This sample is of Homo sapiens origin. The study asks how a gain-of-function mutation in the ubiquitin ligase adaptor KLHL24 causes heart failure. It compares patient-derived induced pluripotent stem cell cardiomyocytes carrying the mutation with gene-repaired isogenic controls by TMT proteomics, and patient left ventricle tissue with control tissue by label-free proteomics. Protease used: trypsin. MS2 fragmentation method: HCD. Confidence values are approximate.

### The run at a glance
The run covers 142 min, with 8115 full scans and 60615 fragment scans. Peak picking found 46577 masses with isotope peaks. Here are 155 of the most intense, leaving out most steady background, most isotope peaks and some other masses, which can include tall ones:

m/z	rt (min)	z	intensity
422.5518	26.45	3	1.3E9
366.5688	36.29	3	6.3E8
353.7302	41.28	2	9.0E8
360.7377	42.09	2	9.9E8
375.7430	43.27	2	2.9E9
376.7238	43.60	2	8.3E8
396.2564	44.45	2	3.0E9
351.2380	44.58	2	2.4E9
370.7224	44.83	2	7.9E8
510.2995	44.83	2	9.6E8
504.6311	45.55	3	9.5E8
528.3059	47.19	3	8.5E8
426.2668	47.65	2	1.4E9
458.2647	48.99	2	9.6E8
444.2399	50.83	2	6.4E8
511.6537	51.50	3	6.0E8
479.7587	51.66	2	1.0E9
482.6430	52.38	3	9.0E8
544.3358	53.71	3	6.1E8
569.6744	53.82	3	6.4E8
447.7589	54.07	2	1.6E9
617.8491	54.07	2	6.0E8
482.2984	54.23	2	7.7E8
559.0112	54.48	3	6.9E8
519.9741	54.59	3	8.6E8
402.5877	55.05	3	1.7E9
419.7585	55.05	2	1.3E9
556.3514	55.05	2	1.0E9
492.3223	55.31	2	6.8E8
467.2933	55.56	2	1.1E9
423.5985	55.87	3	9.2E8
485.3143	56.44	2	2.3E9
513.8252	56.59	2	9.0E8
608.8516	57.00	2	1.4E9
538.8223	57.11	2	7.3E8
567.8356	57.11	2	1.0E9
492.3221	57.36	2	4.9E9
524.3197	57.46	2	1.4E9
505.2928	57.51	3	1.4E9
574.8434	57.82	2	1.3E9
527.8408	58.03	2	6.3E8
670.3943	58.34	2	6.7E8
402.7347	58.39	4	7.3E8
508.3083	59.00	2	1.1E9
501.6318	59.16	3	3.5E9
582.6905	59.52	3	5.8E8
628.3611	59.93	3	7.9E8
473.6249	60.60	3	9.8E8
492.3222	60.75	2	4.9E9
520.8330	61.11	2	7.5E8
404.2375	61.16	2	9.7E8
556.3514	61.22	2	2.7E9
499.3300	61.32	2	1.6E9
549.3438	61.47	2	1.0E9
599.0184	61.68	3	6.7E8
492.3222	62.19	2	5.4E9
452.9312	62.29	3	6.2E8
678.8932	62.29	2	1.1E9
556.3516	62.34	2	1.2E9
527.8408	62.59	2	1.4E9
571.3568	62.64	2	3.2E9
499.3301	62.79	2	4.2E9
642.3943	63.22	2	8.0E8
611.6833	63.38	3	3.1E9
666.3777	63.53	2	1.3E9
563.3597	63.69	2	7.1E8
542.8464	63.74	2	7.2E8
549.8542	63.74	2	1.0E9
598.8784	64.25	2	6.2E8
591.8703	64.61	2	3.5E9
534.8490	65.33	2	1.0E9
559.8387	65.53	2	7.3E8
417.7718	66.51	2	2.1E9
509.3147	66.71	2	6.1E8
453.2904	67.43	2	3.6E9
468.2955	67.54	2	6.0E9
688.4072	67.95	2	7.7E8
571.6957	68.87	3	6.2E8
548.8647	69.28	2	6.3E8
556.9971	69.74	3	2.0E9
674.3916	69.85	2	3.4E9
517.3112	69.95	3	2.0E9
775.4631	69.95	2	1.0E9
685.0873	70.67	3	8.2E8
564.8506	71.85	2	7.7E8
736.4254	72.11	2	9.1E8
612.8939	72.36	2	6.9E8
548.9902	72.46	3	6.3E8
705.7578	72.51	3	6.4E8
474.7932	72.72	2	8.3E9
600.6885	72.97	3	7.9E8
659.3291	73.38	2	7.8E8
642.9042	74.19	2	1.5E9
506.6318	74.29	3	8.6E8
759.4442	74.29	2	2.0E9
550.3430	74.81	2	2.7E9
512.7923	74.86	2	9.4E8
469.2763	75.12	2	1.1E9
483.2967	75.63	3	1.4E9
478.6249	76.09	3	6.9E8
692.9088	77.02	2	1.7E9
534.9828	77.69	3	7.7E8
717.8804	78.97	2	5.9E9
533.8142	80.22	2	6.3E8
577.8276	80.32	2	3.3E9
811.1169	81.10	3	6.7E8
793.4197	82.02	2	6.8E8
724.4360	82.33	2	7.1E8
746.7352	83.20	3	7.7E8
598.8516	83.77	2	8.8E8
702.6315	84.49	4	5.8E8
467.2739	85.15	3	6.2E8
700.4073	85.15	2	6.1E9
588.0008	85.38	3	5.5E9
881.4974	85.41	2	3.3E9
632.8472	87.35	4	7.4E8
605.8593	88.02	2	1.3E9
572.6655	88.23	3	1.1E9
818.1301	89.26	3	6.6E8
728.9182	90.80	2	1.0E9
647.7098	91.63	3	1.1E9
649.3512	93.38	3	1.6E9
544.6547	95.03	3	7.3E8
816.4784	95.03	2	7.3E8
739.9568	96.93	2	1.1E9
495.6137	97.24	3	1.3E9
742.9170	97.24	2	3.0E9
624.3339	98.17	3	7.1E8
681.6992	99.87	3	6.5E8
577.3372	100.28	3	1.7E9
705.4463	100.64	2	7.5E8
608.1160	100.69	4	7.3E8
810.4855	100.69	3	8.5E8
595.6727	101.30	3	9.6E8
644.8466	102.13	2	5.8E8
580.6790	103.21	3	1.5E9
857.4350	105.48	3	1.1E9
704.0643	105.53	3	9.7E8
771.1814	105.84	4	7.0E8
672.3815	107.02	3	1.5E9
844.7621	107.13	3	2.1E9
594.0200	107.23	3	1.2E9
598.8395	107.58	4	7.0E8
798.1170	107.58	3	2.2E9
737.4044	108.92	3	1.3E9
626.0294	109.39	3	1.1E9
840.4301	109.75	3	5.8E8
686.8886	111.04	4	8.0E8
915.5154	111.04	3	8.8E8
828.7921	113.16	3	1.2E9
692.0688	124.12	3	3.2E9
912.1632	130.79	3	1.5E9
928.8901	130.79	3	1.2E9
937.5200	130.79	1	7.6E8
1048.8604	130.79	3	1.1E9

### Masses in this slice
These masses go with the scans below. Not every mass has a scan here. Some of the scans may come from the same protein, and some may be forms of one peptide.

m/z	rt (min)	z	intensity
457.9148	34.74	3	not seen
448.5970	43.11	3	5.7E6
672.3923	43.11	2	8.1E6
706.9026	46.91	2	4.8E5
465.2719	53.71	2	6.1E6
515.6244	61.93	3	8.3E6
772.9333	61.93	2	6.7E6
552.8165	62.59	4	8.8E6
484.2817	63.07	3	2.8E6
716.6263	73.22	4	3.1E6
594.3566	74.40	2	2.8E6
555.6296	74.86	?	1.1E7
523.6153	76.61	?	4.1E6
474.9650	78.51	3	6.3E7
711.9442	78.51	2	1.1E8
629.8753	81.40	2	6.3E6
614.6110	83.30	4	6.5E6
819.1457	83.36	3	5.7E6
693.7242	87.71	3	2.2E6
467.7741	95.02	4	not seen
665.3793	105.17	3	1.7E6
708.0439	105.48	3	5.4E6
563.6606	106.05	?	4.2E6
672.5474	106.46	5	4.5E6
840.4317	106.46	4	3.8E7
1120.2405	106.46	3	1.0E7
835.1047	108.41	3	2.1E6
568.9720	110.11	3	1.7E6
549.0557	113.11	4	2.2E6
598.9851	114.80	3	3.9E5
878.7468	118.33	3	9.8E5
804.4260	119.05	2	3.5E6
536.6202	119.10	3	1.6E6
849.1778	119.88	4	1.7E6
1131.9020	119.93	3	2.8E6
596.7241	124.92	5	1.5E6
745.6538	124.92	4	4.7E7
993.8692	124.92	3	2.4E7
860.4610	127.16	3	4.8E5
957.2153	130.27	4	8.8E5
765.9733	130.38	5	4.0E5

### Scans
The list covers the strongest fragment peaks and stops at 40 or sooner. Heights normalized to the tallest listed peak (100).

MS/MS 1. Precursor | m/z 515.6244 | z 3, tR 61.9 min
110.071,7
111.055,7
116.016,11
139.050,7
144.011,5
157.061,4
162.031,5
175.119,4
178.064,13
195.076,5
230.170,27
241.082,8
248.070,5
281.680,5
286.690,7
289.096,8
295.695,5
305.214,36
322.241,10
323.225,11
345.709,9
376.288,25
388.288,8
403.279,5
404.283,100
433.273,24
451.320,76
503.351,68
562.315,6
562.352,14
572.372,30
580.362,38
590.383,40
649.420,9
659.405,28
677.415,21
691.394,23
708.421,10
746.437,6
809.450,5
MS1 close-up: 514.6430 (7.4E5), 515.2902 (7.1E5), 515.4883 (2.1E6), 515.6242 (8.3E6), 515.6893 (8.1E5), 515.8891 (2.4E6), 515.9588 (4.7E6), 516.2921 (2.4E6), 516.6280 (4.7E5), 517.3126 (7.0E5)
ID: [TMTpro]-VVSSC[Carbamidomethyl]QEK[TMTpro], probability 99%
Source protein: Cation-independent mannose-6-phosphate receptor (IGF2R, P11717)
Peak assignments:
248.070 → internal SC[Carbamidomethyl]
281.680 → y2-H2O²⁺
289.096 → internal C[Carbamidomethyl]Q
305.214 → cleaved tag
345.709 → y3-H2O²⁺
376.288 → a1
404.283 → b1
451.320 → y1
503.351 → b2
562.352 → y2-H2O
572.372 → b3-H2O
580.362 → y2
590.383 → b3
649.420 → a4
659.405 → b4-H2O
677.415 → b4
691.394 → y3-NH3
708.421 → y3

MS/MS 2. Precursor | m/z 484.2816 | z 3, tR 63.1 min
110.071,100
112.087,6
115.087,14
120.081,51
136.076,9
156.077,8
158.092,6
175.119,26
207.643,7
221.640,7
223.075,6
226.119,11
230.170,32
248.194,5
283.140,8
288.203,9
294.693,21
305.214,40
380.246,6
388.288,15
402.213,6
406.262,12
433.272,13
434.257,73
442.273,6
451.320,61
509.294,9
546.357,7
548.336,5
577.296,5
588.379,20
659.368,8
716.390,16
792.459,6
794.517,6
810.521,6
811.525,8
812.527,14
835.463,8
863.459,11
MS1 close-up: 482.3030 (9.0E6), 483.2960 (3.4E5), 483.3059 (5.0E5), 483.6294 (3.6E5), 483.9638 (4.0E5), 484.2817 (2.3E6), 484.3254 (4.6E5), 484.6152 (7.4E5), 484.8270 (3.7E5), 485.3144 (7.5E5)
ID: [TMTpro]-EPQGFHK[TMTpro], probability 99%
Source protein: Cation-independent mannose-6-phosphate receptor (IGF2R, P11717)
Peak assignments:
110.071 → imm H
120.081 → imm F
226.119 → internal PQ
283.140 → internal PQG
294.693 → y2²⁺
305.214 → cleaved tag
406.262 → a1
434.257 → b1
451.320 → y1
509.294 → y6²⁺
588.379 → y2
659.368 → b3
716.390 → b4
835.463 → a5
863.459 → b5

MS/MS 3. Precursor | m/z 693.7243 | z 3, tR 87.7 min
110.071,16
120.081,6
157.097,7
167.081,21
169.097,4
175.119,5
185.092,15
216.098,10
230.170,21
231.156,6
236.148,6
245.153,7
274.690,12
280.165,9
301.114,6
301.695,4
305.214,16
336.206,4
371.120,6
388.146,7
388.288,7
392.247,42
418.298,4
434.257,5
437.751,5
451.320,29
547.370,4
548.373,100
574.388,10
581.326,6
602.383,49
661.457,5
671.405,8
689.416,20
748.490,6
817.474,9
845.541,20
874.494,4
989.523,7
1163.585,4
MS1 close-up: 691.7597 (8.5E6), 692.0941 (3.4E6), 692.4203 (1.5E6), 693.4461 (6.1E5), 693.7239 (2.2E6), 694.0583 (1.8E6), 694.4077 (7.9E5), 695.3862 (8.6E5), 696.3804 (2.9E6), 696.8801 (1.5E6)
ID: [TMTpro]-SPLSQGDSSAPSLPK[TMTpro], probability 99%
Source protein: CREB-binding protein (CREBBP, Q92793)
Peak assignments:
157.097 → internal PS-CO
167.081 → internal PS-H2O
169.097 → internal AP
185.092 → internal PS
216.098 → internal SQ
274.690 → y2²⁺
301.114 → internal QGD
305.214 → cleaved tag
388.146 → internal SQGD
392.247 → b1
451.320 → y1
548.373 → y2
574.388 → a3
602.383 → b3
661.457 → y3
671.405 → b4-H2O
689.416 → b4
748.490 → y4
817.474 → b5
845.541 → y5
874.494 → b6
989.523 → b7
1163.585 → b9

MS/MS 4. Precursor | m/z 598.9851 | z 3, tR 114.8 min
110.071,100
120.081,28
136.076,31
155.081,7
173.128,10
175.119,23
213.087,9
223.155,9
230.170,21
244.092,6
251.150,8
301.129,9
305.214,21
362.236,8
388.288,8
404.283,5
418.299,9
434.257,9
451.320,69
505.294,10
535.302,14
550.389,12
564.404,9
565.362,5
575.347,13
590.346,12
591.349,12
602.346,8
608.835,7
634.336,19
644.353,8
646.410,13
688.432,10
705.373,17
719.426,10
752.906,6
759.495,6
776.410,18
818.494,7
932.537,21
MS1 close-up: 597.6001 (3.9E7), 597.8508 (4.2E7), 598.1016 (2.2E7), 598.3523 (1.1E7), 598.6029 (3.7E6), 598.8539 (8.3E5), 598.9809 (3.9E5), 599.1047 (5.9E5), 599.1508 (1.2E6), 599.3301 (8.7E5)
ID: [TMTpro]-GLDMETDRERLR, probability 25%
Source protein: Helicase MOV-10 (MOV10, Q9HCE1), if the peptide is right
Peak assignments:
175.119 → y1
305.214 → cleaved tag
362.236 → b1
590.346 → b3

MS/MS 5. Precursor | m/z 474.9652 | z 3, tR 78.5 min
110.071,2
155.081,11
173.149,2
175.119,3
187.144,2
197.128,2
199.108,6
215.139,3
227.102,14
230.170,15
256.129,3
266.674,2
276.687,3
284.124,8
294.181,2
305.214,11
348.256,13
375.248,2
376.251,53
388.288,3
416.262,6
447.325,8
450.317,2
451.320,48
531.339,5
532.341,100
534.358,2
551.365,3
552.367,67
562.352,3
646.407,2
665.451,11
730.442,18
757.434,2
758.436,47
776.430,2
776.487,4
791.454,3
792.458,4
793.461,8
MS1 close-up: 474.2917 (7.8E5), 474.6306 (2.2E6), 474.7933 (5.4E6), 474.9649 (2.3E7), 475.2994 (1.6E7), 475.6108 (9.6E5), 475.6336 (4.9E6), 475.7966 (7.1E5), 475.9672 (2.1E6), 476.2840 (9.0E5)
ID: [TMTpro]-AVGPEITK[TMTpro], probability 99%
Source protein: Serine/threonine-protein phosphatase 2A 65 kDa regulatory subunit A alpha isoform (PPP2R1A, P30153)
Peak assignments:
155.081 → internal GP
187.144 → internal IT-CO
197.128 → internal IT-H2O
199.108 → internal PE-CO
215.139 → internal IT
227.102 → internal PE
276.687 → y2²⁺
284.124 → internal GPE
305.214 → cleaved tag
348.256 → a1
376.251 → b1
447.325 → a2
451.320 → y1
532.341 → b3
534.358 → y2-H2O
552.367 → y2
665.451 → y3
730.442 → a5
758.436 → b5
776.487 → y4-H2O

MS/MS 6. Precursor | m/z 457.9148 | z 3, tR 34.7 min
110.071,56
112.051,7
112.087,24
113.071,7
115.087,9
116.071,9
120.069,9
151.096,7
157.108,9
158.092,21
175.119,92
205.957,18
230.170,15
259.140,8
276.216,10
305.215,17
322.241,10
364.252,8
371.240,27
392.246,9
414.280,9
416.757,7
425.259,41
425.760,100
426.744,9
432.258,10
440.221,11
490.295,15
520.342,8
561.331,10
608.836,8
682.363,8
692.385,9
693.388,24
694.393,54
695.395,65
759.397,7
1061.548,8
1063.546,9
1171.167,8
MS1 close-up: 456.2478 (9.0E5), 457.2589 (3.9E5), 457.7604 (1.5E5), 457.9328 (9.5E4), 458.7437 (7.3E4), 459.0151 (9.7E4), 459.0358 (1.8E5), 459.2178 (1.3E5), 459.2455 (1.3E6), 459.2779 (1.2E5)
ID: [TMTpro]-GAGAESSHPVR, probability 99%
Source protein: Cation-independent mannose-6-phosphate receptor (IGF2R, P11717)
Peak assignments:
110.071 → imm H
112.087 → imm R-NH3
157.108 → y1-H2O
158.092 → y1-NH3
175.119 → y1
305.215 → cleaved tag
371.240 → y3
490.295 → b3
561.331 → b4
682.363 → y6
759.397 → b6-H2O

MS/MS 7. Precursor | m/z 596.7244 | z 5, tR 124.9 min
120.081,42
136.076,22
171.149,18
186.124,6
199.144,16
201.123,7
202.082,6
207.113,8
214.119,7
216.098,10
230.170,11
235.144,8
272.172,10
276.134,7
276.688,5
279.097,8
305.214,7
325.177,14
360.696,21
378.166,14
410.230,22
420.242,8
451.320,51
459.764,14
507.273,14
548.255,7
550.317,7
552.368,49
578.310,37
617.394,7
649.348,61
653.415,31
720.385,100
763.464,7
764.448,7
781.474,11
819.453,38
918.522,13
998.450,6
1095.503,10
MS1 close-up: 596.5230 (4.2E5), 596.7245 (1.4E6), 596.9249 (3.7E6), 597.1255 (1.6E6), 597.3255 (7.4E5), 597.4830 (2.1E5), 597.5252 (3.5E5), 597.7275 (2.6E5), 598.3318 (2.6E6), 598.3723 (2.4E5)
ID: [TMTpro]-DSAAAVVVYDITNVNSFQQTTK[TMTpro], probability 99%
Source protein: Ras-related protein Rab-6C (RAB6C, Q9H0N0) (or a close relative)
Peak assignments:
120.081 → imm F
136.076 → imm Y
171.149 → internal VV-CO
186.124 → internal NV-CO
199.144 → internal VV
202.082 → internal NS
214.119 → internal NV
216.098 → internal TN
276.134 → internal FQ
276.688 → y2²⁺
279.097 → internal YD
305.214 → cleaved tag
378.166 → internal VYD
420.242 → b1
451.320 → y1
507.273 → b2
550.317 → a3
552.368 → y2
578.310 → b3
649.348 → b4
653.415 → y3
720.385 → b5
763.464 → y4-H2O
764.448 → y4-NH3
781.474 → y4
819.453 → b6
918.522 → b7

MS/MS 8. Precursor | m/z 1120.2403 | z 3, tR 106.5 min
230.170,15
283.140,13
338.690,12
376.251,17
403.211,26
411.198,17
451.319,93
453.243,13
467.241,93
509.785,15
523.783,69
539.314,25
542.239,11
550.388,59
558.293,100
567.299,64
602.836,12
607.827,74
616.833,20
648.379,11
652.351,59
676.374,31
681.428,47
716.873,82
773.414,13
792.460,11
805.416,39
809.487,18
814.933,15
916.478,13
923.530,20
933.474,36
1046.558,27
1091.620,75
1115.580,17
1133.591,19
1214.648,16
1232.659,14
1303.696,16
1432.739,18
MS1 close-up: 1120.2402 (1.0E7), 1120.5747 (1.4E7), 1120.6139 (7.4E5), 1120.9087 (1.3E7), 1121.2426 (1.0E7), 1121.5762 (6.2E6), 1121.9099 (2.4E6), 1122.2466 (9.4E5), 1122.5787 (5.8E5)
ID: [TMTpro]-AYHEQLSVAEITNAC[Carbamidomethyl]FEPANQMVK[TMTpro], probability 99%
Source protein: Tubulin alpha-1A chain (TUBA1A, Q71U36) (or a close relative)
Peak assignments:
283.140 → internal PAN
338.690 → b3²⁺
376.251 → b1
403.211 → b4²⁺
411.198 → internal PANQ
451.319 → y1
467.241 → b5²⁺
523.783 → b6²⁺
539.314 → b2
542.239 → internal PANQM
550.388 → y2
558.293 → b7-H2O²⁺
567.299 → b7²⁺
607.827 → b8-H2O²⁺
616.833 → b8²⁺
648.379 → a3
652.351 → b9²⁺
676.374 → b3
681.428 → y3
716.873 → b10²⁺
773.414 → b11²⁺
792.460 → y4-NH3
805.416 → b4
809.487 → y4
814.933 → b12-H2O²⁺
916.478 → b14²⁺
923.530 → y5
933.474 → b5
1046.558 → b6
1091.620 → y7
1115.580 → b7-H2O
1133.591 → b7
1214.648 → b8-H2O
1232.659 → b8
1303.696 → b9
1432.739 → b10

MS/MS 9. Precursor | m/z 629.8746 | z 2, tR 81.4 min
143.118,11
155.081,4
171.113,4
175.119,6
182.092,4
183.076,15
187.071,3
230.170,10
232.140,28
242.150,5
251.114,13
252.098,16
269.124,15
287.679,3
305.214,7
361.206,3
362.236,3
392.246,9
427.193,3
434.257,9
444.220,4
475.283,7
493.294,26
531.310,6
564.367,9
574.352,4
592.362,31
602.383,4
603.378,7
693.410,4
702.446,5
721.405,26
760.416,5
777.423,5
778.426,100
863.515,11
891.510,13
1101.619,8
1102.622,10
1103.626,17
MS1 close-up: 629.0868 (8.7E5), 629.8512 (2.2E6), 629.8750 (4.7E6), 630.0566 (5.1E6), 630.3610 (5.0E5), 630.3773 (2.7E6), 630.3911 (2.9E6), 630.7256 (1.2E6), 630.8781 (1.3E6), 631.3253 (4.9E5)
ID: [TMTpro]-GIQVLPDGR, probability 90%
Source protein: CCR4-NOT transcription complex subunit 2 (CNOT2, Q9NZN8)
Peak assignments:
175.119 → y1
232.140 → y2
305.214 → cleaved tag
362.236 → b1
427.193 → y4-NH3
444.220 → y4
603.378 → b3
702.446 → b4

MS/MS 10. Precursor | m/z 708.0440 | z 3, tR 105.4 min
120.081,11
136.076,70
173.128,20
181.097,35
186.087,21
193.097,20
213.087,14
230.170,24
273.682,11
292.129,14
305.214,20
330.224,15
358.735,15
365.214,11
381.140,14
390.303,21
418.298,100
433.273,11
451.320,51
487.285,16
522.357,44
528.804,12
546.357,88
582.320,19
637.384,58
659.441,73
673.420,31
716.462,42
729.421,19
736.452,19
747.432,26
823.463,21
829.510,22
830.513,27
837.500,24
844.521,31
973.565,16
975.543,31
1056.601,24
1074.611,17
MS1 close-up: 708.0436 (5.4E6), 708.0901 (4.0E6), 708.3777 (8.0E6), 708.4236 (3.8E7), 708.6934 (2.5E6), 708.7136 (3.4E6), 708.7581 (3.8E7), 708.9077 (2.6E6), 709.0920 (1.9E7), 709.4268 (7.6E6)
ID: [TMTpro]-YNLQMLEAEGSMK[TMTpro], probability 90%
Source protein: FAD synthase (FLAD1, Q8NFF5)
Peak assignments:
136.076 → imm Y
305.214 → cleaved tag
451.320 → y1
582.320 → b2
823.463 → b4
Probably co-isolated: [TMTpro]-IQIGQETVITVDAK[TMTpro] [z=3] - y2 522.357, b2 546.357, y3 637.384, b3 659.441, b4 716.462, y4 736.452, y5 837.500, b5 844.521, b6 973.565, b7 1074.611

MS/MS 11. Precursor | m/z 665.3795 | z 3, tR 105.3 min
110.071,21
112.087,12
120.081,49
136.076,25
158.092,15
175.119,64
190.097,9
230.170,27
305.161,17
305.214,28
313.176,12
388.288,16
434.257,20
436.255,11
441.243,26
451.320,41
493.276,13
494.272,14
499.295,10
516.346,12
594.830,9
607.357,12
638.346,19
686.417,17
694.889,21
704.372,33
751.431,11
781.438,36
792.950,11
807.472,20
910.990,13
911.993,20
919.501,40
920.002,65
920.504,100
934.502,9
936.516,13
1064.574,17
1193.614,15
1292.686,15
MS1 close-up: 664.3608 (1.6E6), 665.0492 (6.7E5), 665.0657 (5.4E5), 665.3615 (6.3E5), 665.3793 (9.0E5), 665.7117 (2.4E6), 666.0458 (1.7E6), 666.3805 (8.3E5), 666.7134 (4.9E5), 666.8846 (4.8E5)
ID: [TMTpro]-MGPNLQLIEGDAK[TMTpro], probability 90%
Source protein: Conserved oligomeric Golgi complex subunit 4 (COG4, Q9H9E3)
Peak assignments:
305.214 → cleaved tag
436.255 → b1
451.320 → y1
493.276 → b2
704.372 → b4
751.431 → y11²⁺
919.501 → y6-NH3

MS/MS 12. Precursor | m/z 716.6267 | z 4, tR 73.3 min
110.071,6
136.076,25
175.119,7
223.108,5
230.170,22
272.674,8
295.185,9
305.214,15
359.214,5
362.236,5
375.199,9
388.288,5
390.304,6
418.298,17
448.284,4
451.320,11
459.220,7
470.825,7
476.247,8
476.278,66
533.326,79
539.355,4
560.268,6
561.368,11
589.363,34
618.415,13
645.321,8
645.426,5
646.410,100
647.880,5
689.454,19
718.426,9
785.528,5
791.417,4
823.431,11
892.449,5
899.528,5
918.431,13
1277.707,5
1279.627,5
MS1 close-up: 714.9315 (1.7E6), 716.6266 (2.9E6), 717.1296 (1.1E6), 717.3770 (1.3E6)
ID: [TMTpro]-GNIQLSYSDGDDC[Carbamidomethyl]GHGK[TMTpro]K[TMTpro], probability 99%
Source protein: Cation-independent mannose-6-phosphate receptor (IGF2R, P11717)
Peak assignments:
110.071 → imm H
136.076 → imm Y
305.214 → cleaved tag
362.236 → b1
448.284 → a2
451.320 → y1
470.825 → y3²⁺
476.278 → b2
539.355 → y4²⁺
561.368 → a3
589.363 → b3
647.880 → y6²⁺
791.417 → y9²⁺
892.449 → y11²⁺
899.528 → b6-H2O

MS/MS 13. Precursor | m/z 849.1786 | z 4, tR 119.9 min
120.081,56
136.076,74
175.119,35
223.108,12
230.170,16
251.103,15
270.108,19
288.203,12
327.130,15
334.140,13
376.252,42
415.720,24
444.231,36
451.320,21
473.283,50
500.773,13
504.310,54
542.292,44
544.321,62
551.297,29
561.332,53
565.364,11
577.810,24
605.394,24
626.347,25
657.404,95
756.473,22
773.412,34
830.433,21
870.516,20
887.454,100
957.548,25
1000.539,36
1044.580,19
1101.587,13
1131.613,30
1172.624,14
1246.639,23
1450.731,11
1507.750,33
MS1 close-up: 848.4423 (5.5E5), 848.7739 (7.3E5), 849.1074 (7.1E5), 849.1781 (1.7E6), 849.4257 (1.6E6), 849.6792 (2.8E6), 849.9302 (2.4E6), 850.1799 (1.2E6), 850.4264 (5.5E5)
ID: [TMTpro]-AQGPDGGLTASTYSYLGGFDSSSNVLAGQLR, probability 99%
Source protein: Nicotinate phosphoribosyltransferase (NAPRT, Q6XQN6)
Peak assignments:
120.081 → imm F
136.076 → imm Y
175.119 → y1
223.108 → internal YS-CO
251.103 → internal YS
270.108 → internal GPD
288.203 → y2
327.130 → internal GPDG
376.252 → b1
473.283 → y4
504.310 → b2
544.321 → y5
561.332 → b3
657.404 → y6
756.473 → y7
773.412 → b5
830.433 → b6
870.516 → y8
887.454 → b7
957.548 → y9
1000.539 → b8
1044.580 → y10
1101.587 → b9
1131.613 → y11
1172.624 → b10
1246.639 → y12
1450.731 → y14
1507.750 → y15

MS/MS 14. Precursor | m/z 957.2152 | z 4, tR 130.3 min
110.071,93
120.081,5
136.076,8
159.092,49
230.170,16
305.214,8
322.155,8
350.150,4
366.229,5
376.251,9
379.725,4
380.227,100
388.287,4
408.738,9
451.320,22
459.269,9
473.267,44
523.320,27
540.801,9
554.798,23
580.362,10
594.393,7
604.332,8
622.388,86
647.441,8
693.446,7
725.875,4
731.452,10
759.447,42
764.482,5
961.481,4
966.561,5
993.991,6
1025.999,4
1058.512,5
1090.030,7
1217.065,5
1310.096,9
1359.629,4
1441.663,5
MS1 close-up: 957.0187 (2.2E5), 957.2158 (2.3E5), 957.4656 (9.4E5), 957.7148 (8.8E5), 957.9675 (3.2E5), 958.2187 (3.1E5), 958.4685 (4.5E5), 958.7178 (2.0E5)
ID: [TMTpro]-AFVHWYVGEGMEEGEFSEAREDMAALEK[TMTpro], probability 99%
Source protein: Tubulin alpha-1A chain (TUBA1A, Q71U36) (or a close relative)
Peak assignments:
110.071 → imm H
120.081 → imm F
136.076 → imm Y
159.092 → imm W
305.214 → cleaved tag
322.155 → internal WY-CO
350.150 → internal WY
376.251 → b1
380.227 → b4²⁺
451.320 → y1
473.267 → b5²⁺
523.320 → b2
554.798 → b6²⁺
580.362 → y2
594.393 → a3
604.332 → b7²⁺
622.388 → b3
693.446 → y3
725.875 → b10²⁺
731.452 → a4
759.447 → b4
764.482 → y4
966.561 → y6
993.991 → y15²⁺
1058.512 → y16²⁺
1217.065 → y19²⁺
1310.096 → y21²⁺
1359.629 → y22²⁺

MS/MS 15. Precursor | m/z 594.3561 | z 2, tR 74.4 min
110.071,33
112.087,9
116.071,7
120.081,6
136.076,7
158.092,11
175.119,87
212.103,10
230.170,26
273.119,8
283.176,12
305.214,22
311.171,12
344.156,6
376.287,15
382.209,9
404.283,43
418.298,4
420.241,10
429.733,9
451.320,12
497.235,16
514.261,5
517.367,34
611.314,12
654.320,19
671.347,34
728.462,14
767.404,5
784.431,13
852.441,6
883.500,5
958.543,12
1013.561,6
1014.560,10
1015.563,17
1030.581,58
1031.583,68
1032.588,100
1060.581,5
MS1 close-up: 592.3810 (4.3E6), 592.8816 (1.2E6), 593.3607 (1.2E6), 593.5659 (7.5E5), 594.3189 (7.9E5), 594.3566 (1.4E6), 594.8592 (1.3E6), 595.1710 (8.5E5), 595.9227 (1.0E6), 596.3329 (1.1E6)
ID: [TMTpro]-VIPGGVADR, probability 99%
Source protein: Protein lin-7 homolog B (LIN7B, Q9HAP6)
Peak assignments:
112.087 → imm R-NH3
158.092 → y1-NH3
175.119 → y1
212.103 → internal PGG
273.119 → y2-NH3
305.214 → cleaved tag
311.171 → internal PGGV
344.156 → y3-NH3
376.287 → a1
382.209 → internal PGGVA
404.283 → b1
497.235 → internal PGGVAD
517.367 → b2
654.320 → y7-NH3
671.347 → y7
728.462 → b5
767.404 → y8-NH3
784.431 → y8

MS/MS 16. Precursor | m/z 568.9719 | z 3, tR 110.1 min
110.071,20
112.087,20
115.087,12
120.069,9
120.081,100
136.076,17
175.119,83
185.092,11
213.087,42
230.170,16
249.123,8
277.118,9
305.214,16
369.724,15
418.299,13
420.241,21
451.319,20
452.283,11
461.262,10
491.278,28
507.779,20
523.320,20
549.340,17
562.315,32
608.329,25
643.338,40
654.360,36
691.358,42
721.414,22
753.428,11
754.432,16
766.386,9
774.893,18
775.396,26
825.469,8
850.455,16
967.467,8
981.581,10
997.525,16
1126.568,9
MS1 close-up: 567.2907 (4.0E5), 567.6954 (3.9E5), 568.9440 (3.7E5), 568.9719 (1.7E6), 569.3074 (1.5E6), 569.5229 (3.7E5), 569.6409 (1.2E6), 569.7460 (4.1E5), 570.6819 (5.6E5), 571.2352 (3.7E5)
ID: [TMTpro]-DAAEFELFFRR, probability 99%
Source protein: Nicotinate phosphoribosyltransferase (NAPRT, Q6XQN6)
Peak assignments:
112.087 → imm R-NH3
120.081 → imm F
175.119 → y1
249.123 → internal EF-CO
277.118 → internal EF
305.214 → cleaved tag
369.724 → y5²⁺
420.241 → b1
461.262 → y3-NH3
491.278 → b2
507.779 → y7²⁺
562.315 → b3
608.329 → y4-NH3
643.338 → y10²⁺
691.358 → b4
721.414 → y5-NH3
850.455 → y6-NH3
967.467 → b6
997.525 → y7-NH3
1126.568 → y8-NH3

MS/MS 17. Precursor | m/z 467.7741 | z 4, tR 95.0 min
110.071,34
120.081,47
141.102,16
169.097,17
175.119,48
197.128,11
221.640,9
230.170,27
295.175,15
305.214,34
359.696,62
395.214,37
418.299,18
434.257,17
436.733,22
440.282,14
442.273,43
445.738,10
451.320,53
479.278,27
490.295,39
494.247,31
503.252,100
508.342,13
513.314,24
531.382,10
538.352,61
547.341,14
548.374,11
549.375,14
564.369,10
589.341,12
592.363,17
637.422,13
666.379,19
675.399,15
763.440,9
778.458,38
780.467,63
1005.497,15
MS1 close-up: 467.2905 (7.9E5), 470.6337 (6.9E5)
ID: [TMTpro]-HFEATDILVSK[TMTpro], probability 99%
Source protein: Eukaryotic translation initiation factor 5B (EIF5B, O60841)
Peak assignments:
110.071 → imm H
120.081 → imm F
221.640 → b1²⁺
295.175 → b2²⁺
305.214 → cleaved tag
359.696 → b3²⁺
395.214 → b4²⁺
436.733 → b5-H2O²⁺
442.273 → b1
445.738 → b5²⁺
451.320 → y1
494.247 → b6-H2O²⁺
503.252 → b6²⁺
538.352 → y2
589.341 → b2
637.422 → y3
1005.497 → b6

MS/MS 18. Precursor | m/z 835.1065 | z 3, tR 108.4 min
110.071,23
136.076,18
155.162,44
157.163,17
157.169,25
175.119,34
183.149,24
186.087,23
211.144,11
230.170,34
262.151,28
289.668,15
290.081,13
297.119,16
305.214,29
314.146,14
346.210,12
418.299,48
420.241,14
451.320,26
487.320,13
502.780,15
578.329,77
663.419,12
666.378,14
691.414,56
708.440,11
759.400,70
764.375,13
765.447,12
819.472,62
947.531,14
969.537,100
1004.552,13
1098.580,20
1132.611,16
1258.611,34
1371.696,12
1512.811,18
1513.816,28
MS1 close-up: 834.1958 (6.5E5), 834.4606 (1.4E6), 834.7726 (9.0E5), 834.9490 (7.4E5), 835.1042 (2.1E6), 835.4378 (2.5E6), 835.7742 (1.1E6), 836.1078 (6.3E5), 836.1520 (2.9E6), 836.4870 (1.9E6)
ID: [TMTpro]-LC[Carbamidomethyl]LQQGQLC[Carbamidomethyl]EPLPSLAESR, probability 99%
Source protein: Nicotinate phosphoribosyltransferase (NAPRT, Q6XQN6)
Peak assignments:
175.119 → y1
183.149 → internal PL-CO
186.087 → internal QG
211.144 → internal PL
262.151 → y2
290.081 → internal C[Carbamidomethyl]E
305.214 → cleaved tag
314.146 → internal QQG
418.299 → b1
578.329 → b2
663.419 → a3
691.414 → b3
759.400 → y7
819.472 → b4
947.531 → b5
969.537 → y9
1004.552 → b6
1098.580 → y10
1132.611 → b7
1258.611 → y11
1371.696 → y12

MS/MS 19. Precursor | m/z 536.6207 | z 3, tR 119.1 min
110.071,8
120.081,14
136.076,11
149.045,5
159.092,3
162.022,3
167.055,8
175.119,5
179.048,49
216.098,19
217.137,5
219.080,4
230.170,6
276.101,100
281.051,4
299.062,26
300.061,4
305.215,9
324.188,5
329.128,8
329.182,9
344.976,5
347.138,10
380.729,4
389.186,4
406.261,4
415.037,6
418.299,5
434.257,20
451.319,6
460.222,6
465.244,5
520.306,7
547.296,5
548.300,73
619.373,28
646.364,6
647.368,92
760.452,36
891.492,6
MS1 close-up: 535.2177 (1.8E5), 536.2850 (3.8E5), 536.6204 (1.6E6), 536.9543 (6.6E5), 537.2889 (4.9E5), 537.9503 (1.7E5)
ID: [TMTpro]-ENVIMSQILPC[Carbamidomethyl], probability 99%
Source protein: Serine/threonine-protein phosphatase 2A 65 kDa regulatory subunit A alpha isoform (PPP2R1A, P30153)
Peak assignments:
179.048 → y1
216.098 → internal SQ
219.080 → internal MS
276.101 → y2
305.215 → cleaved tag
329.128 → internal MSQ-H2O
329.182 → internal SQI
347.138 → internal MSQ
389.186 → y3
406.261 → a1
434.257 → b1
460.222 → internal IMSQ
520.306 → a2
548.300 → b2
619.373 → a3
647.368 → b3
760.452 → b4
891.492 → b5

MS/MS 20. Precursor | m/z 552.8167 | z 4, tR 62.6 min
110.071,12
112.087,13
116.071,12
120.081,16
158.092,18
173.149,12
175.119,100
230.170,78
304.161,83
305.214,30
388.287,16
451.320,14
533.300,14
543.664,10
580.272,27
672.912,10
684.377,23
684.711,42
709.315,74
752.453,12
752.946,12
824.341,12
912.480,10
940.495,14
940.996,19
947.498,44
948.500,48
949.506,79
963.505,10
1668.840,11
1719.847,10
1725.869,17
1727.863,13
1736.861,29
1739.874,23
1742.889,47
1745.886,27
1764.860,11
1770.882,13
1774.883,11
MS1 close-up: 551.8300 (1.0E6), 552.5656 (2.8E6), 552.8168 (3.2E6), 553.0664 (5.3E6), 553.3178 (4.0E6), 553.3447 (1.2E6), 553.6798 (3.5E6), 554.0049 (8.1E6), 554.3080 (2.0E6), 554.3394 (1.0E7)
ID: [TMTpro]-K[TMTpro]NTK[TMTpro]DEFEER, probability 99%
Source protein: Eukaryotic translation initiation factor 5B (EIF5B, O60841)
Peak assignments:
112.087 → imm R-NH3
120.081 → imm F
158.092 → y1-NH3
175.119 → y1
304.161 → y2
305.214 → cleaved tag
543.664 → b6³⁺
580.272 → y4
709.315 → y5
824.341 → y6

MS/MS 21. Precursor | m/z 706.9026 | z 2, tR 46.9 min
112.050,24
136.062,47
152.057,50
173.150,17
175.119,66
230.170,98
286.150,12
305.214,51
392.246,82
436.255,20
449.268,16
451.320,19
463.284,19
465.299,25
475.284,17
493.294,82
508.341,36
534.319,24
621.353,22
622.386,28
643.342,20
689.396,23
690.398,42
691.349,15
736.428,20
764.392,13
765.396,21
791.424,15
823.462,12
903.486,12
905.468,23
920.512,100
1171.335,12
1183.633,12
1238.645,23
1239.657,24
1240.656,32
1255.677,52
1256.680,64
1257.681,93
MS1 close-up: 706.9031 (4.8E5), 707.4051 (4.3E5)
ID: [TMTpro]-STPSNNGK[TMTpro], probability 99%
Source protein: BSD domain-containing protein 1 (BSDC1, Q9NW68)
Peak assignments:
305.214 → cleaved tag
392.246 → b1
451.320 → y1
465.299 → a2
475.284 → b2-H2O
493.294 → b2
508.341 → y2
622.386 → y3
736.428 → y4
791.424 → b5
823.462 → y5
903.486 → y6-NH3
905.468 → b6
920.512 → y6

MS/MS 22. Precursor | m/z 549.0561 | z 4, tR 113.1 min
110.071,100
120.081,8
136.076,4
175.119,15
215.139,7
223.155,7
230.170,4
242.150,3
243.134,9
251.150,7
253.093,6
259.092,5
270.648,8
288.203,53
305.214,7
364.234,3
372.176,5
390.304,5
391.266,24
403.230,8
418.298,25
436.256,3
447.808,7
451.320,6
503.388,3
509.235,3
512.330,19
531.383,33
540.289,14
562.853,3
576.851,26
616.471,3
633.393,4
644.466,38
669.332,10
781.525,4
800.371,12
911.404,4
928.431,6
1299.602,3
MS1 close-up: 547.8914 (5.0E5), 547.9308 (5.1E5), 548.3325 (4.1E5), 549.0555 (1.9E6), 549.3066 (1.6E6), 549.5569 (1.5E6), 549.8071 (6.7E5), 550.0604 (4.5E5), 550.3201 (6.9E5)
ID: [TMTpro]-LLLHLEELQMEHDIR, probability 99%
Source protein: Helicase MOV-10 (MOV10, Q9HCE1)
Peak assignments:
110.071 → imm H
175.119 → y1
215.139 → internal LE-CO
223.155 → internal LH-CO
242.150 → internal LQ
243.134 → internal LE
251.150 → internal LH
253.093 → internal HD
259.092 → internal EE
270.648 → y4²⁺
288.203 → y2
305.214 → cleaved tag
364.234 → internal LLH
372.176 → internal LEE
390.304 → a1
391.266 → b4²⁺
403.230 → y3
418.298 → b1
447.808 → b5²⁺
503.388 → a2
509.235 → internal HLEE
512.330 → b6²⁺
531.383 → b2
540.289 → y4
576.851 → b7²⁺
616.471 → a3
633.393 → b8²⁺
644.466 → b3
669.332 → y5
781.525 → b4
800.371 → y6
911.404 → y7-NH3
928.431 → y7
1299.602 → y10

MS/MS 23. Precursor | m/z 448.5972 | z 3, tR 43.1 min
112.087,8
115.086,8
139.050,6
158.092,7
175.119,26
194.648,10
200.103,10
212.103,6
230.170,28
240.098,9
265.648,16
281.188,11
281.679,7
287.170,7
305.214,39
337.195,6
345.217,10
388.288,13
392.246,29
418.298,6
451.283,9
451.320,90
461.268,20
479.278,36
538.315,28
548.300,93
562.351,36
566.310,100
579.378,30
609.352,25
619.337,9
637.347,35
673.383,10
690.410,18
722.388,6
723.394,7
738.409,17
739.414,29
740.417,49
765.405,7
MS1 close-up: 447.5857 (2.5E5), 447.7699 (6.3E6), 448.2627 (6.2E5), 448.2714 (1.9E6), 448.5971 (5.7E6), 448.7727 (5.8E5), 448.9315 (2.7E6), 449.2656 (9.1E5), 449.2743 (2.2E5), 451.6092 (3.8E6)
ID: [TMTpro]-SSSAQQK[TMTpro], probability 99%
Source protein: Cation-independent mannose-6-phosphate receptor (IGF2R, P11717)
Peak assignments:
200.103 → internal AQ
281.679 → y2-NH3²⁺
305.214 → cleaved tag
392.246 → b1
451.283 → a2
451.320 → y1
461.268 → b2-H2O
479.278 → b2
538.315 → a3
548.300 → b3-H2O
562.351 → y2-NH3
566.310 → b3
579.378 → y2
609.352 → a4
619.337 → b4-H2O
637.347 → b4
690.410 → y3-NH3
765.405 → b5

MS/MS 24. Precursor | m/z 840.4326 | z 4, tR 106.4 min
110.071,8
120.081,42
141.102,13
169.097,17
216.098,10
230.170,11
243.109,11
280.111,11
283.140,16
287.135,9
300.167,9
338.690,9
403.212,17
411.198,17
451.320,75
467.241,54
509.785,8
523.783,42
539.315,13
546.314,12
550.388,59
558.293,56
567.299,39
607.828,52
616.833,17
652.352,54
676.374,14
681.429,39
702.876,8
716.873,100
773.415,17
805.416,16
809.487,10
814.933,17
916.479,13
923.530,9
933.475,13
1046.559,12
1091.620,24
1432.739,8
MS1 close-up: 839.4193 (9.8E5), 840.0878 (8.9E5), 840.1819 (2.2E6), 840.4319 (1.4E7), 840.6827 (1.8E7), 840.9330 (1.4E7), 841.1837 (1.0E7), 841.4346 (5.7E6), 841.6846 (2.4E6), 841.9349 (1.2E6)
Same neutral mass as scan 8, in a different charge state and at about the same time. Shared peaks include scan 8's b11²⁺, b14²⁺, y1, y2, y3, y4, y5 and y7.
ID: [TMTpro]-AYHEQLSVAEITNAC[Carbamidomethyl]FEPANQMVK[TMTpro], probability 99%
Source protein: Tubulin alpha-1A chain (TUBA1A, Q71U36) (or a close relative)
Peak assignments:
110.071 → imm H
120.081 → imm F
141.102 → internal PA-CO
169.097 → internal PA
216.098 → internal TN
243.109 → internal NQ
283.140 → internal PAN
287.135 → internal TNA
338.690 → b3²⁺
403.212 → b4²⁺
411.198 → internal PANQ
451.320 → y1
467.241 → b5²⁺
523.783 → b6²⁺
539.315 → b2
546.314 → y7²⁺
550.388 → y2
558.293 → b7-H2O²⁺
567.299 → b7²⁺
607.828 → b8-H2O²⁺
616.833 → b8²⁺
652.352 → b9²⁺
676.374 → b3
681.429 → y3
716.873 → b10²⁺
773.415 → b11²⁺
805.416 → b4
809.487 → y4
814.933 → b12-H2O²⁺
916.479 → b14²⁺
923.530 → y5
933.475 → b5
1046.559 → b6
1091.620 → y7
1432.739 → b10

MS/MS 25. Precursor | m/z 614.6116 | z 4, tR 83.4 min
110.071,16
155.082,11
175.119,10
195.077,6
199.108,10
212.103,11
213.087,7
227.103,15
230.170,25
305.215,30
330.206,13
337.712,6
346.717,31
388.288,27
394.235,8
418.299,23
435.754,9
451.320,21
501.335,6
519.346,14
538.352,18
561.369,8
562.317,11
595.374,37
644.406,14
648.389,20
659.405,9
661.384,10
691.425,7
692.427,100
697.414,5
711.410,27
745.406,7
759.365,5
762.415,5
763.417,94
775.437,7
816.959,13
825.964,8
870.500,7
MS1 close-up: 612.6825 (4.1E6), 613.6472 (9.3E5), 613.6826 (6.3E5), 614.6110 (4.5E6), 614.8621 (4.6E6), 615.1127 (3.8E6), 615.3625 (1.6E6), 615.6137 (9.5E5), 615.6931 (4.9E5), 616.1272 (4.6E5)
ID: [TMTpro]-LTEDPEK[TMTpro]QTLPGSK[TMTpro], probability 99%
Source protein: Nicotinate phosphoribosyltransferase (NAPRT, Q6XQN6)
Peak assignments:
155.082 → internal PG
199.108 → internal PE-CO
213.087 → internal DP
227.103 → internal PE
305.215 → cleaved tag
337.712 → y4-H2O²⁺
346.717 → y4²⁺
418.299 → b1
451.320 → y1
501.335 → b2-H2O
519.346 → b2
538.352 → y2
561.369 → internal K[TMTpro]Q
595.374 → y3
648.389 → b3
659.405 → internal PEK[TMTpro]
692.427 → y4
711.410 → b7²⁺
745.406 → b4-H2O
763.417 → b4
775.437 → b8²⁺
816.959 → b9-H2O²⁺
825.964 → b9²⁺

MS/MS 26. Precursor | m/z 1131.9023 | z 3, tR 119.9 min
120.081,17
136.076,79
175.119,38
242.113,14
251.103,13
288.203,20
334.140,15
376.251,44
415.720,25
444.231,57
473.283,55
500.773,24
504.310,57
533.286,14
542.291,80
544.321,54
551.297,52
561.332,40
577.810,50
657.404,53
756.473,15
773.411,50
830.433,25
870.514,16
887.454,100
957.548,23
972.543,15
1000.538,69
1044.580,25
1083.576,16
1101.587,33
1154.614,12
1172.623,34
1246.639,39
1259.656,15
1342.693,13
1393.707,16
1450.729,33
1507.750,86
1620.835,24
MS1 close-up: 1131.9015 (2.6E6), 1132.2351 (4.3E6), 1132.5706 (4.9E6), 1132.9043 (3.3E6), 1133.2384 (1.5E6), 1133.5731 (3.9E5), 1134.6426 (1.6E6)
Same neutral mass as scan 13, at another charge and at about the same time. Shared peaks include scan 13's y6, y7, y8, y9, y10, y12, y14 and y15.
ID: [TMTpro]-AQGPDGGLTASTYSYLGGFDSSSNVLAGQLR, probability 99%
Source protein: Nicotinate phosphoribosyltransferase (NAPRT, Q6XQN6)
Peak assignments:
120.081 → imm F
136.076 → imm Y
175.119 → y1
251.103 → internal YS
288.203 → y2
376.251 → b1
473.283 → y4
504.310 → b2
544.321 → y5
561.332 → b3
657.404 → y6
756.473 → y7
773.411 → b5
830.433 → b6
870.514 → y8
887.454 → b7
957.548 → y9
972.543 → a8
1000.538 → b8
1044.580 → y10
1083.576 → b9-H2O
1101.587 → b9
1154.614 → b10-H2O
1172.623 → b10
1246.639 → y12
1259.656 → b11
1342.693 → b12-H2O
1393.707 → y13
1450.729 → y14
1507.750 → y15
1620.835 → y16

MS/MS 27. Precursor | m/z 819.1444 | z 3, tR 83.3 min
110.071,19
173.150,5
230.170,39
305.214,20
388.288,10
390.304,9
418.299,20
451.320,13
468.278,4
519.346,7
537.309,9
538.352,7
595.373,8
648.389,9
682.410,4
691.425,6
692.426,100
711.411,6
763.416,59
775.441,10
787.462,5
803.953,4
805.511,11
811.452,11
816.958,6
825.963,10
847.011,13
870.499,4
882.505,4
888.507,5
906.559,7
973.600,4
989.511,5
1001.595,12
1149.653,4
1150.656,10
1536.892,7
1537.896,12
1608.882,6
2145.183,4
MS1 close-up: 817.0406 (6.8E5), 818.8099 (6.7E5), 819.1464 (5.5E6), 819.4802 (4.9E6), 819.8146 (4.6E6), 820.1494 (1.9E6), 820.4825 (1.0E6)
The same neutral mass as scan 25, at another charge and at about the same time. The peaks in common include that scan's b4, b7²⁺, b8²⁺, b9²⁺, y1, y2, y3 and y4.
ID: [TMTpro]-LTEDPEK[TMTpro]QTLPGSK[TMTpro], probability 99%
Source protein: Nicotinate phosphoribosyltransferase (NAPRT, Q6XQN6)
Peak assignments:
305.214 → cleaved tag
390.304 → a1
418.299 → b1
451.320 → y1
519.346 → b2
538.352 → y2
595.373 → y3
648.389 → b3
692.426 → y4
711.411 → b7²⁺
763.416 → b4
775.441 → b8²⁺
787.462 → internal PEK[TMTpro]Q
805.511 → y5
816.958 → b9-H2O²⁺
825.963 → b9²⁺
847.011 → y10²⁺
882.505 → b10²⁺
888.507 → internal PEK[TMTpro]QT
906.559 → y6
989.511 → b6
1001.595 → internal PEK[TMTpro]QTL

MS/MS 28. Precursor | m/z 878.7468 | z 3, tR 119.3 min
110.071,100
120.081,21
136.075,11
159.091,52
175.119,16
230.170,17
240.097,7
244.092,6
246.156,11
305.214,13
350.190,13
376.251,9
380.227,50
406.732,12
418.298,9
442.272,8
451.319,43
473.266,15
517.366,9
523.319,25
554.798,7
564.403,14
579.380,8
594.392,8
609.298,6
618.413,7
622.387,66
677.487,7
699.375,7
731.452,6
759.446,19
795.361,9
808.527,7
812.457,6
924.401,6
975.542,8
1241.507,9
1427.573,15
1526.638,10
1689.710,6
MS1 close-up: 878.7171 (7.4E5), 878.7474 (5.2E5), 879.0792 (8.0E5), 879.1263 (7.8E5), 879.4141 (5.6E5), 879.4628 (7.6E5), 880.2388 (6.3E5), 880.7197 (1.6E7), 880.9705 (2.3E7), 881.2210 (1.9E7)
Relative to scan 14, this peptide measures about 1191.61 Da lighter. Recurring here: that scan's b1, b2, b3, b4, b4²⁺, b5²⁺ and b6²⁺.
ID: [TMTpro]-AFVHWYVGEGMEEGEFSEAR, probability 99%
Source protein: Tubulin alpha-1A chain (TUBA1A, Q71U36) (or a close relative)
Peak assignments:
110.071 → imm H
120.081 → imm F
136.075 → imm Y
159.091 → imm W
175.119 → y1
244.092 → internal GEG
246.156 → y2
305.214 → cleaved tag
376.251 → b1
380.227 → b4²⁺
473.266 → b5²⁺
523.319 → b2
554.798 → b6²⁺
594.392 → a3
609.298 → y5
622.387 → b3
731.452 → a4
759.446 → b4
795.361 → y7
924.401 → y8
1241.507 → y11
1427.573 → y13
1526.638 → y14
1689.710 → y15

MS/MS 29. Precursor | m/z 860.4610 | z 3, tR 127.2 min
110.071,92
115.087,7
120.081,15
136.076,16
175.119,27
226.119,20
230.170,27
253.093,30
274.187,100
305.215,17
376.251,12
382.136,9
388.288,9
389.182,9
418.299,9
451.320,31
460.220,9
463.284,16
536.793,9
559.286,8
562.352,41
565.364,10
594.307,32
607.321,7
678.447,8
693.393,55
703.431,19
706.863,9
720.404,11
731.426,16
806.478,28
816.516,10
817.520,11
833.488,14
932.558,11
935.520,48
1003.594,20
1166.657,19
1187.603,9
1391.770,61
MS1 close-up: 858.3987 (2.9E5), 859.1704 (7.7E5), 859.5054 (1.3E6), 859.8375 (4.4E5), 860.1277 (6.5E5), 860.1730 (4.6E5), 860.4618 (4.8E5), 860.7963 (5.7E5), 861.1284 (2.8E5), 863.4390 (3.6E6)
ID: [TMTpro]-ASVMLEHDPQYAVILAFDVR isolated at M+1, probability 99%
Source protein: Eukaryotic translation initiation factor 5B (EIF5B, O60841)
Peak assignments:
110.071 → imm H
120.081 → imm F
136.076 → imm Y
175.119 → y1
226.119 → internal PQ
253.093 → internal HD
274.187 → y2
305.215 → cleaved tag
376.251 → b1
382.136 → internal EHD
389.182 → internal PQY
460.220 → internal PQYA
463.284 → b2
536.793 → b7²⁺
559.286 → internal PQYAV
562.352 → b3
594.307 → b8²⁺
607.321 → y5
693.393 → b4
706.863 → b10²⁺
720.404 → y6
806.478 → b5
833.488 → y7
932.558 → y8
935.520 → b6
1003.594 → y9
1166.657 → y10
1187.603 → b8
1391.770 → y12

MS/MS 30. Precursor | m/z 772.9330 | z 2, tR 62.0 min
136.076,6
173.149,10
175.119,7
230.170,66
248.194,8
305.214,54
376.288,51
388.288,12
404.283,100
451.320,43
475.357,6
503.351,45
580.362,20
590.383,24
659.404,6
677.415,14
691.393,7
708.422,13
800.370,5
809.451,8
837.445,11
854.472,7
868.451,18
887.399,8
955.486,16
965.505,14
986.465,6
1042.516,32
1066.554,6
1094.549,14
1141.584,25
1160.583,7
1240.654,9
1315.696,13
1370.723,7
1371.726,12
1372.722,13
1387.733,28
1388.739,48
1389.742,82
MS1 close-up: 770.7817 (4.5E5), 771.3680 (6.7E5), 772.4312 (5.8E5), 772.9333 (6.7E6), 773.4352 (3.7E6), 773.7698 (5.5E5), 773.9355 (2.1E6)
Same neutral mass as scan 1, at another charge and at about the same time. The peaks in common include that scan's b1, b2, b3, b4, y1, y2 and y3.
ID: [TMTpro]-VVSSC[Carbamidomethyl]QEK[TMTpro], probability 99%
Source protein: Cation-independent mannose-6-phosphate receptor (IGF2R, P11717)
Peak assignments:
305.214 → cleaved tag
376.288 → a1
404.283 → b1
451.320 → y1
475.357 → a2
503.351 → b2
580.362 → y2
590.383 → b3
659.404 → b4-H2O
677.415 → b4
691.393 → y3-NH3
708.422 → y3
809.451 → a5
837.445 → b5
868.451 → y4
955.486 → y5
965.505 → b6
1042.516 → y6
1066.554 → a7
1094.549 → b7
1141.584 → y7

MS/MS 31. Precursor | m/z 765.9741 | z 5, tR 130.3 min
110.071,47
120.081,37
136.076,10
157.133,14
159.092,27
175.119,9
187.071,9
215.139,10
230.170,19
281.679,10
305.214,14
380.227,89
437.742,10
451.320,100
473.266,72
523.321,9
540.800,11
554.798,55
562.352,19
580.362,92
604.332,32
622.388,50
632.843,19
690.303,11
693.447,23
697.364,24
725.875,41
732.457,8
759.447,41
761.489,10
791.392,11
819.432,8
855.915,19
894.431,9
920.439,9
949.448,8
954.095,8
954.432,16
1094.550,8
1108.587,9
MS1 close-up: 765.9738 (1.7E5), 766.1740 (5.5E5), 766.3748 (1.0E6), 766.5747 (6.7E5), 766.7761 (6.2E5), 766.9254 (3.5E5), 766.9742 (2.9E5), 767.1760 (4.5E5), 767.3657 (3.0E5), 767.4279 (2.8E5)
Same neutral mass as scan 14, in a different charge state and at about the same time. Recurring here: scan 14's b4²⁺, b5²⁺, b6²⁺, b7²⁺, b10²⁺, y1, y2 and y3.
ID: [TMTpro]-AFVHWYVGEGMEEGEFSEAREDMAALEK[TMTpro], probability 99%
Source protein: Tubulin alpha-1A chain (TUBA1A, Q71U36) (or a close relative)
Peak assignments:
110.071 → imm H
120.081 → imm F
136.076 → imm Y
159.092 → imm W
187.071 → internal GE
281.679 → y2-H2O²⁺
305.214 → cleaved tag
380.227 → b4²⁺
451.320 → y1
473.266 → b5²⁺
523.321 → b2
554.798 → b6²⁺
562.352 → y2-H2O
580.362 → y2
604.332 → b7²⁺
622.388 → b3
632.843 → b8²⁺
693.447 → y3
697.364 → b9²⁺
725.875 → b10²⁺
759.447 → b4
791.392 → b11²⁺
855.915 → b12²⁺
920.439 → b13²⁺
954.095 → b22³⁺
954.432 → b22³⁺ iso1
1108.587 → b6

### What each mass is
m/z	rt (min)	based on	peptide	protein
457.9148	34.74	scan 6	[TMTpro]-GAGAESSHPVR	IGF2R
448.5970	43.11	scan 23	[TMTpro]-SSSAQQK[TMTpro]	IGF2R
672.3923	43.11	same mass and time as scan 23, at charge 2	[TMTpro]-SSSAQQK[TMTpro]	IGF2R
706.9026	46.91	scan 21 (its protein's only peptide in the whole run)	[TMTpro]-STPSNNGK[TMTpro]	BSDC1 (rests on one peptide)
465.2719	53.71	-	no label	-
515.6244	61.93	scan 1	[TMTpro]-VVSSC[Carbamidomethyl]QEK[TMTpro]	IGF2R
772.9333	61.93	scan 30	[TMTpro]-VVSSC[Carbamidomethyl]QEK[TMTpro]	IGF2R
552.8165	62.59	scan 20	[TMTpro]-K[TMTpro]NTK[TMTpro]DEFEER	EIF5B
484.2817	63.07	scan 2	[TMTpro]-EPQGFHK[TMTpro]	IGF2R
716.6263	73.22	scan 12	[TMTpro]-GNIQLSYSDGDDC[Carbamidomethyl]GHGK[TMTpro]K[TMTpro]	IGF2R
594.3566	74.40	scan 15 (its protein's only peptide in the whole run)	[TMTpro]-VIPGGVADR	LIN7B (rests on one peptide)
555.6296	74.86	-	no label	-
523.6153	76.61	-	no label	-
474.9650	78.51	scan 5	[TMTpro]-AVGPEITK[TMTpro]	PPP2R1A
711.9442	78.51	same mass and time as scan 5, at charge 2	[TMTpro]-AVGPEITK[TMTpro]	PPP2R1A
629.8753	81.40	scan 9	[TMTpro]-GIQVLPDGR	CNOT2
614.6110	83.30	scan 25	[TMTpro]-LTEDPEK[TMTpro]QTLPGSK[TMTpro]	NAPRT
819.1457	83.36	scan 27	[TMTpro]-LTEDPEK[TMTpro]QTLPGSK[TMTpro]	NAPRT
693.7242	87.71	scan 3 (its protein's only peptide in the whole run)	[TMTpro]-SPLSQGDSSAPSLPK[TMTpro]	CREBBP (rests on one peptide)
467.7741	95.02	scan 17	[TMTpro]-HFEATDILVSK[TMTpro]	EIF5B
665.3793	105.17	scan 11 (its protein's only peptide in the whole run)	[TMTpro]-MGPNLQLIEGDAK[TMTpro]	COG4 (rests on one peptide)
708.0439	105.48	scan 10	[TMTpro]-YNLQMLEAEGSMK[TMTpro]	FLAD1
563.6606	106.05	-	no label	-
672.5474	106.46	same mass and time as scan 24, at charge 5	[TMTpro]-AYHEQLSVAEITNAC[Carbamidomethyl]FEPANQMVK[TMTpro]	TUBA1A (or a close relative)
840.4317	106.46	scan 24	[TMTpro]-AYHEQLSVAEITNAC[Carbamidomethyl]FEPANQMVK[TMTpro]	TUBA1A (or a close relative)
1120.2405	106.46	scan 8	[TMTpro]-AYHEQLSVAEITNAC[Carbamidomethyl]FEPANQMVK[TMTpro]	TUBA1A (or a close relative)
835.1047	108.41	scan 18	[TMTpro]-LC[Carbamidomethyl]LQQGQLC[Carbamidomethyl]EPLPSLAESR	NAPRT
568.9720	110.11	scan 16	[TMTpro]-DAAEFELFFRR	NAPRT
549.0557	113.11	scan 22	[TMTpro]-LLLHLEELQMEHDIR	MOV10
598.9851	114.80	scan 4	[TMTpro]-GLDMETDRERLR (only a guess)	MOV10, if the peptide is right
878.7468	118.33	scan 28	[TMTpro]-AFVHWYVGEGMEEGEFSEAR	TUBA1A (or a close relative)
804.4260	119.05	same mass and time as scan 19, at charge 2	[TMTpro]-ENVIMSQILPC[Carbamidomethyl]	PPP2R1A
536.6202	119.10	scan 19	[TMTpro]-ENVIMSQILPC[Carbamidomethyl]	PPP2R1A
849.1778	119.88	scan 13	[TMTpro]-AQGPDGGLTASTYSYLGGFDSSSNVLAGQLR	NAPRT
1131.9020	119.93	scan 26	[TMTpro]-AQGPDGGLTASTYSYLGGFDSSSNVLAGQLR	NAPRT
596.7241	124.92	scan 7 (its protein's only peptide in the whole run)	[TMTpro]-DSAAAVVVYDITNVNSFQQTTK[TMTpro]	RAB6C (or a close relative) (rests on one peptide)
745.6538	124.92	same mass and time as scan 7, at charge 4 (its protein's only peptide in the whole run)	[TMTpro]-DSAAAVVVYDITNVNSFQQTTK[TMTpro]	RAB6C (or a close relative) (rests on one peptide)
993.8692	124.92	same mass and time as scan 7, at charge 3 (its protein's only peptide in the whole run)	[TMTpro]-DSAAAVVVYDITNVNSFQQTTK[TMTpro]	RAB6C (or a close relative) (rests on one peptide)
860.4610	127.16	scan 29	[TMTpro]-ASVMLEHDPQYAVILAFDVR isolated at M+1	EIF5B
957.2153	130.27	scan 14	[TMTpro]-AFVHWYVGEGMEEGEFSEAREDMAALEK[TMTpro]	TUBA1A (or a close relative)
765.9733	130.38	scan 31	[TMTpro]-AFVHWYVGEGMEEGEFSEAREDMAALEK[TMTpro]	TUBA1A (or a close relative)

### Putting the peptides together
- Scans 1, 2, 6, 12, 23 and 30: 5 peptides of Cation-independent mannose-6-phosphate receptor (IGF2R, P11717). These scans cover residues 560-577, 1278-1285, 1287-1293, 2426-2436 and 2464-2470 of its 2491 residues.
- Scans 5 and 19: 2 peptides of Serine/threonine-protein phosphatase 2A 65 kDa regulatory subunit A alpha isoform (PPP2R1A, P30153). These scans cover residues 273-280 and 319-329 of its 589 residues.
- Scans 8, 14, 24, 28 and 31: 3 peptides of Tubulin alpha-1A chain (TUBA1A, Q71U36). These scans cover residues 281-304 and 403-430 of its 451 residues. Each could also come from a close relative.
- Scans 13, 16, 18, 25, 26 and 27: 4 peptides of Nicotinate phosphoribosyltransferase (NAPRT, Q6XQN6). These scans cover residues 37-47, 173-203, 408-421 and 476-494 of its 538 residues.
- Scans 17, 20 and 29: 3 peptides of Eukaryotic translation initiation factor 5B (EIF5B, O60841). These scans cover residues 781-790, 1021-1040 and 1175-1185 of its 1220 residues.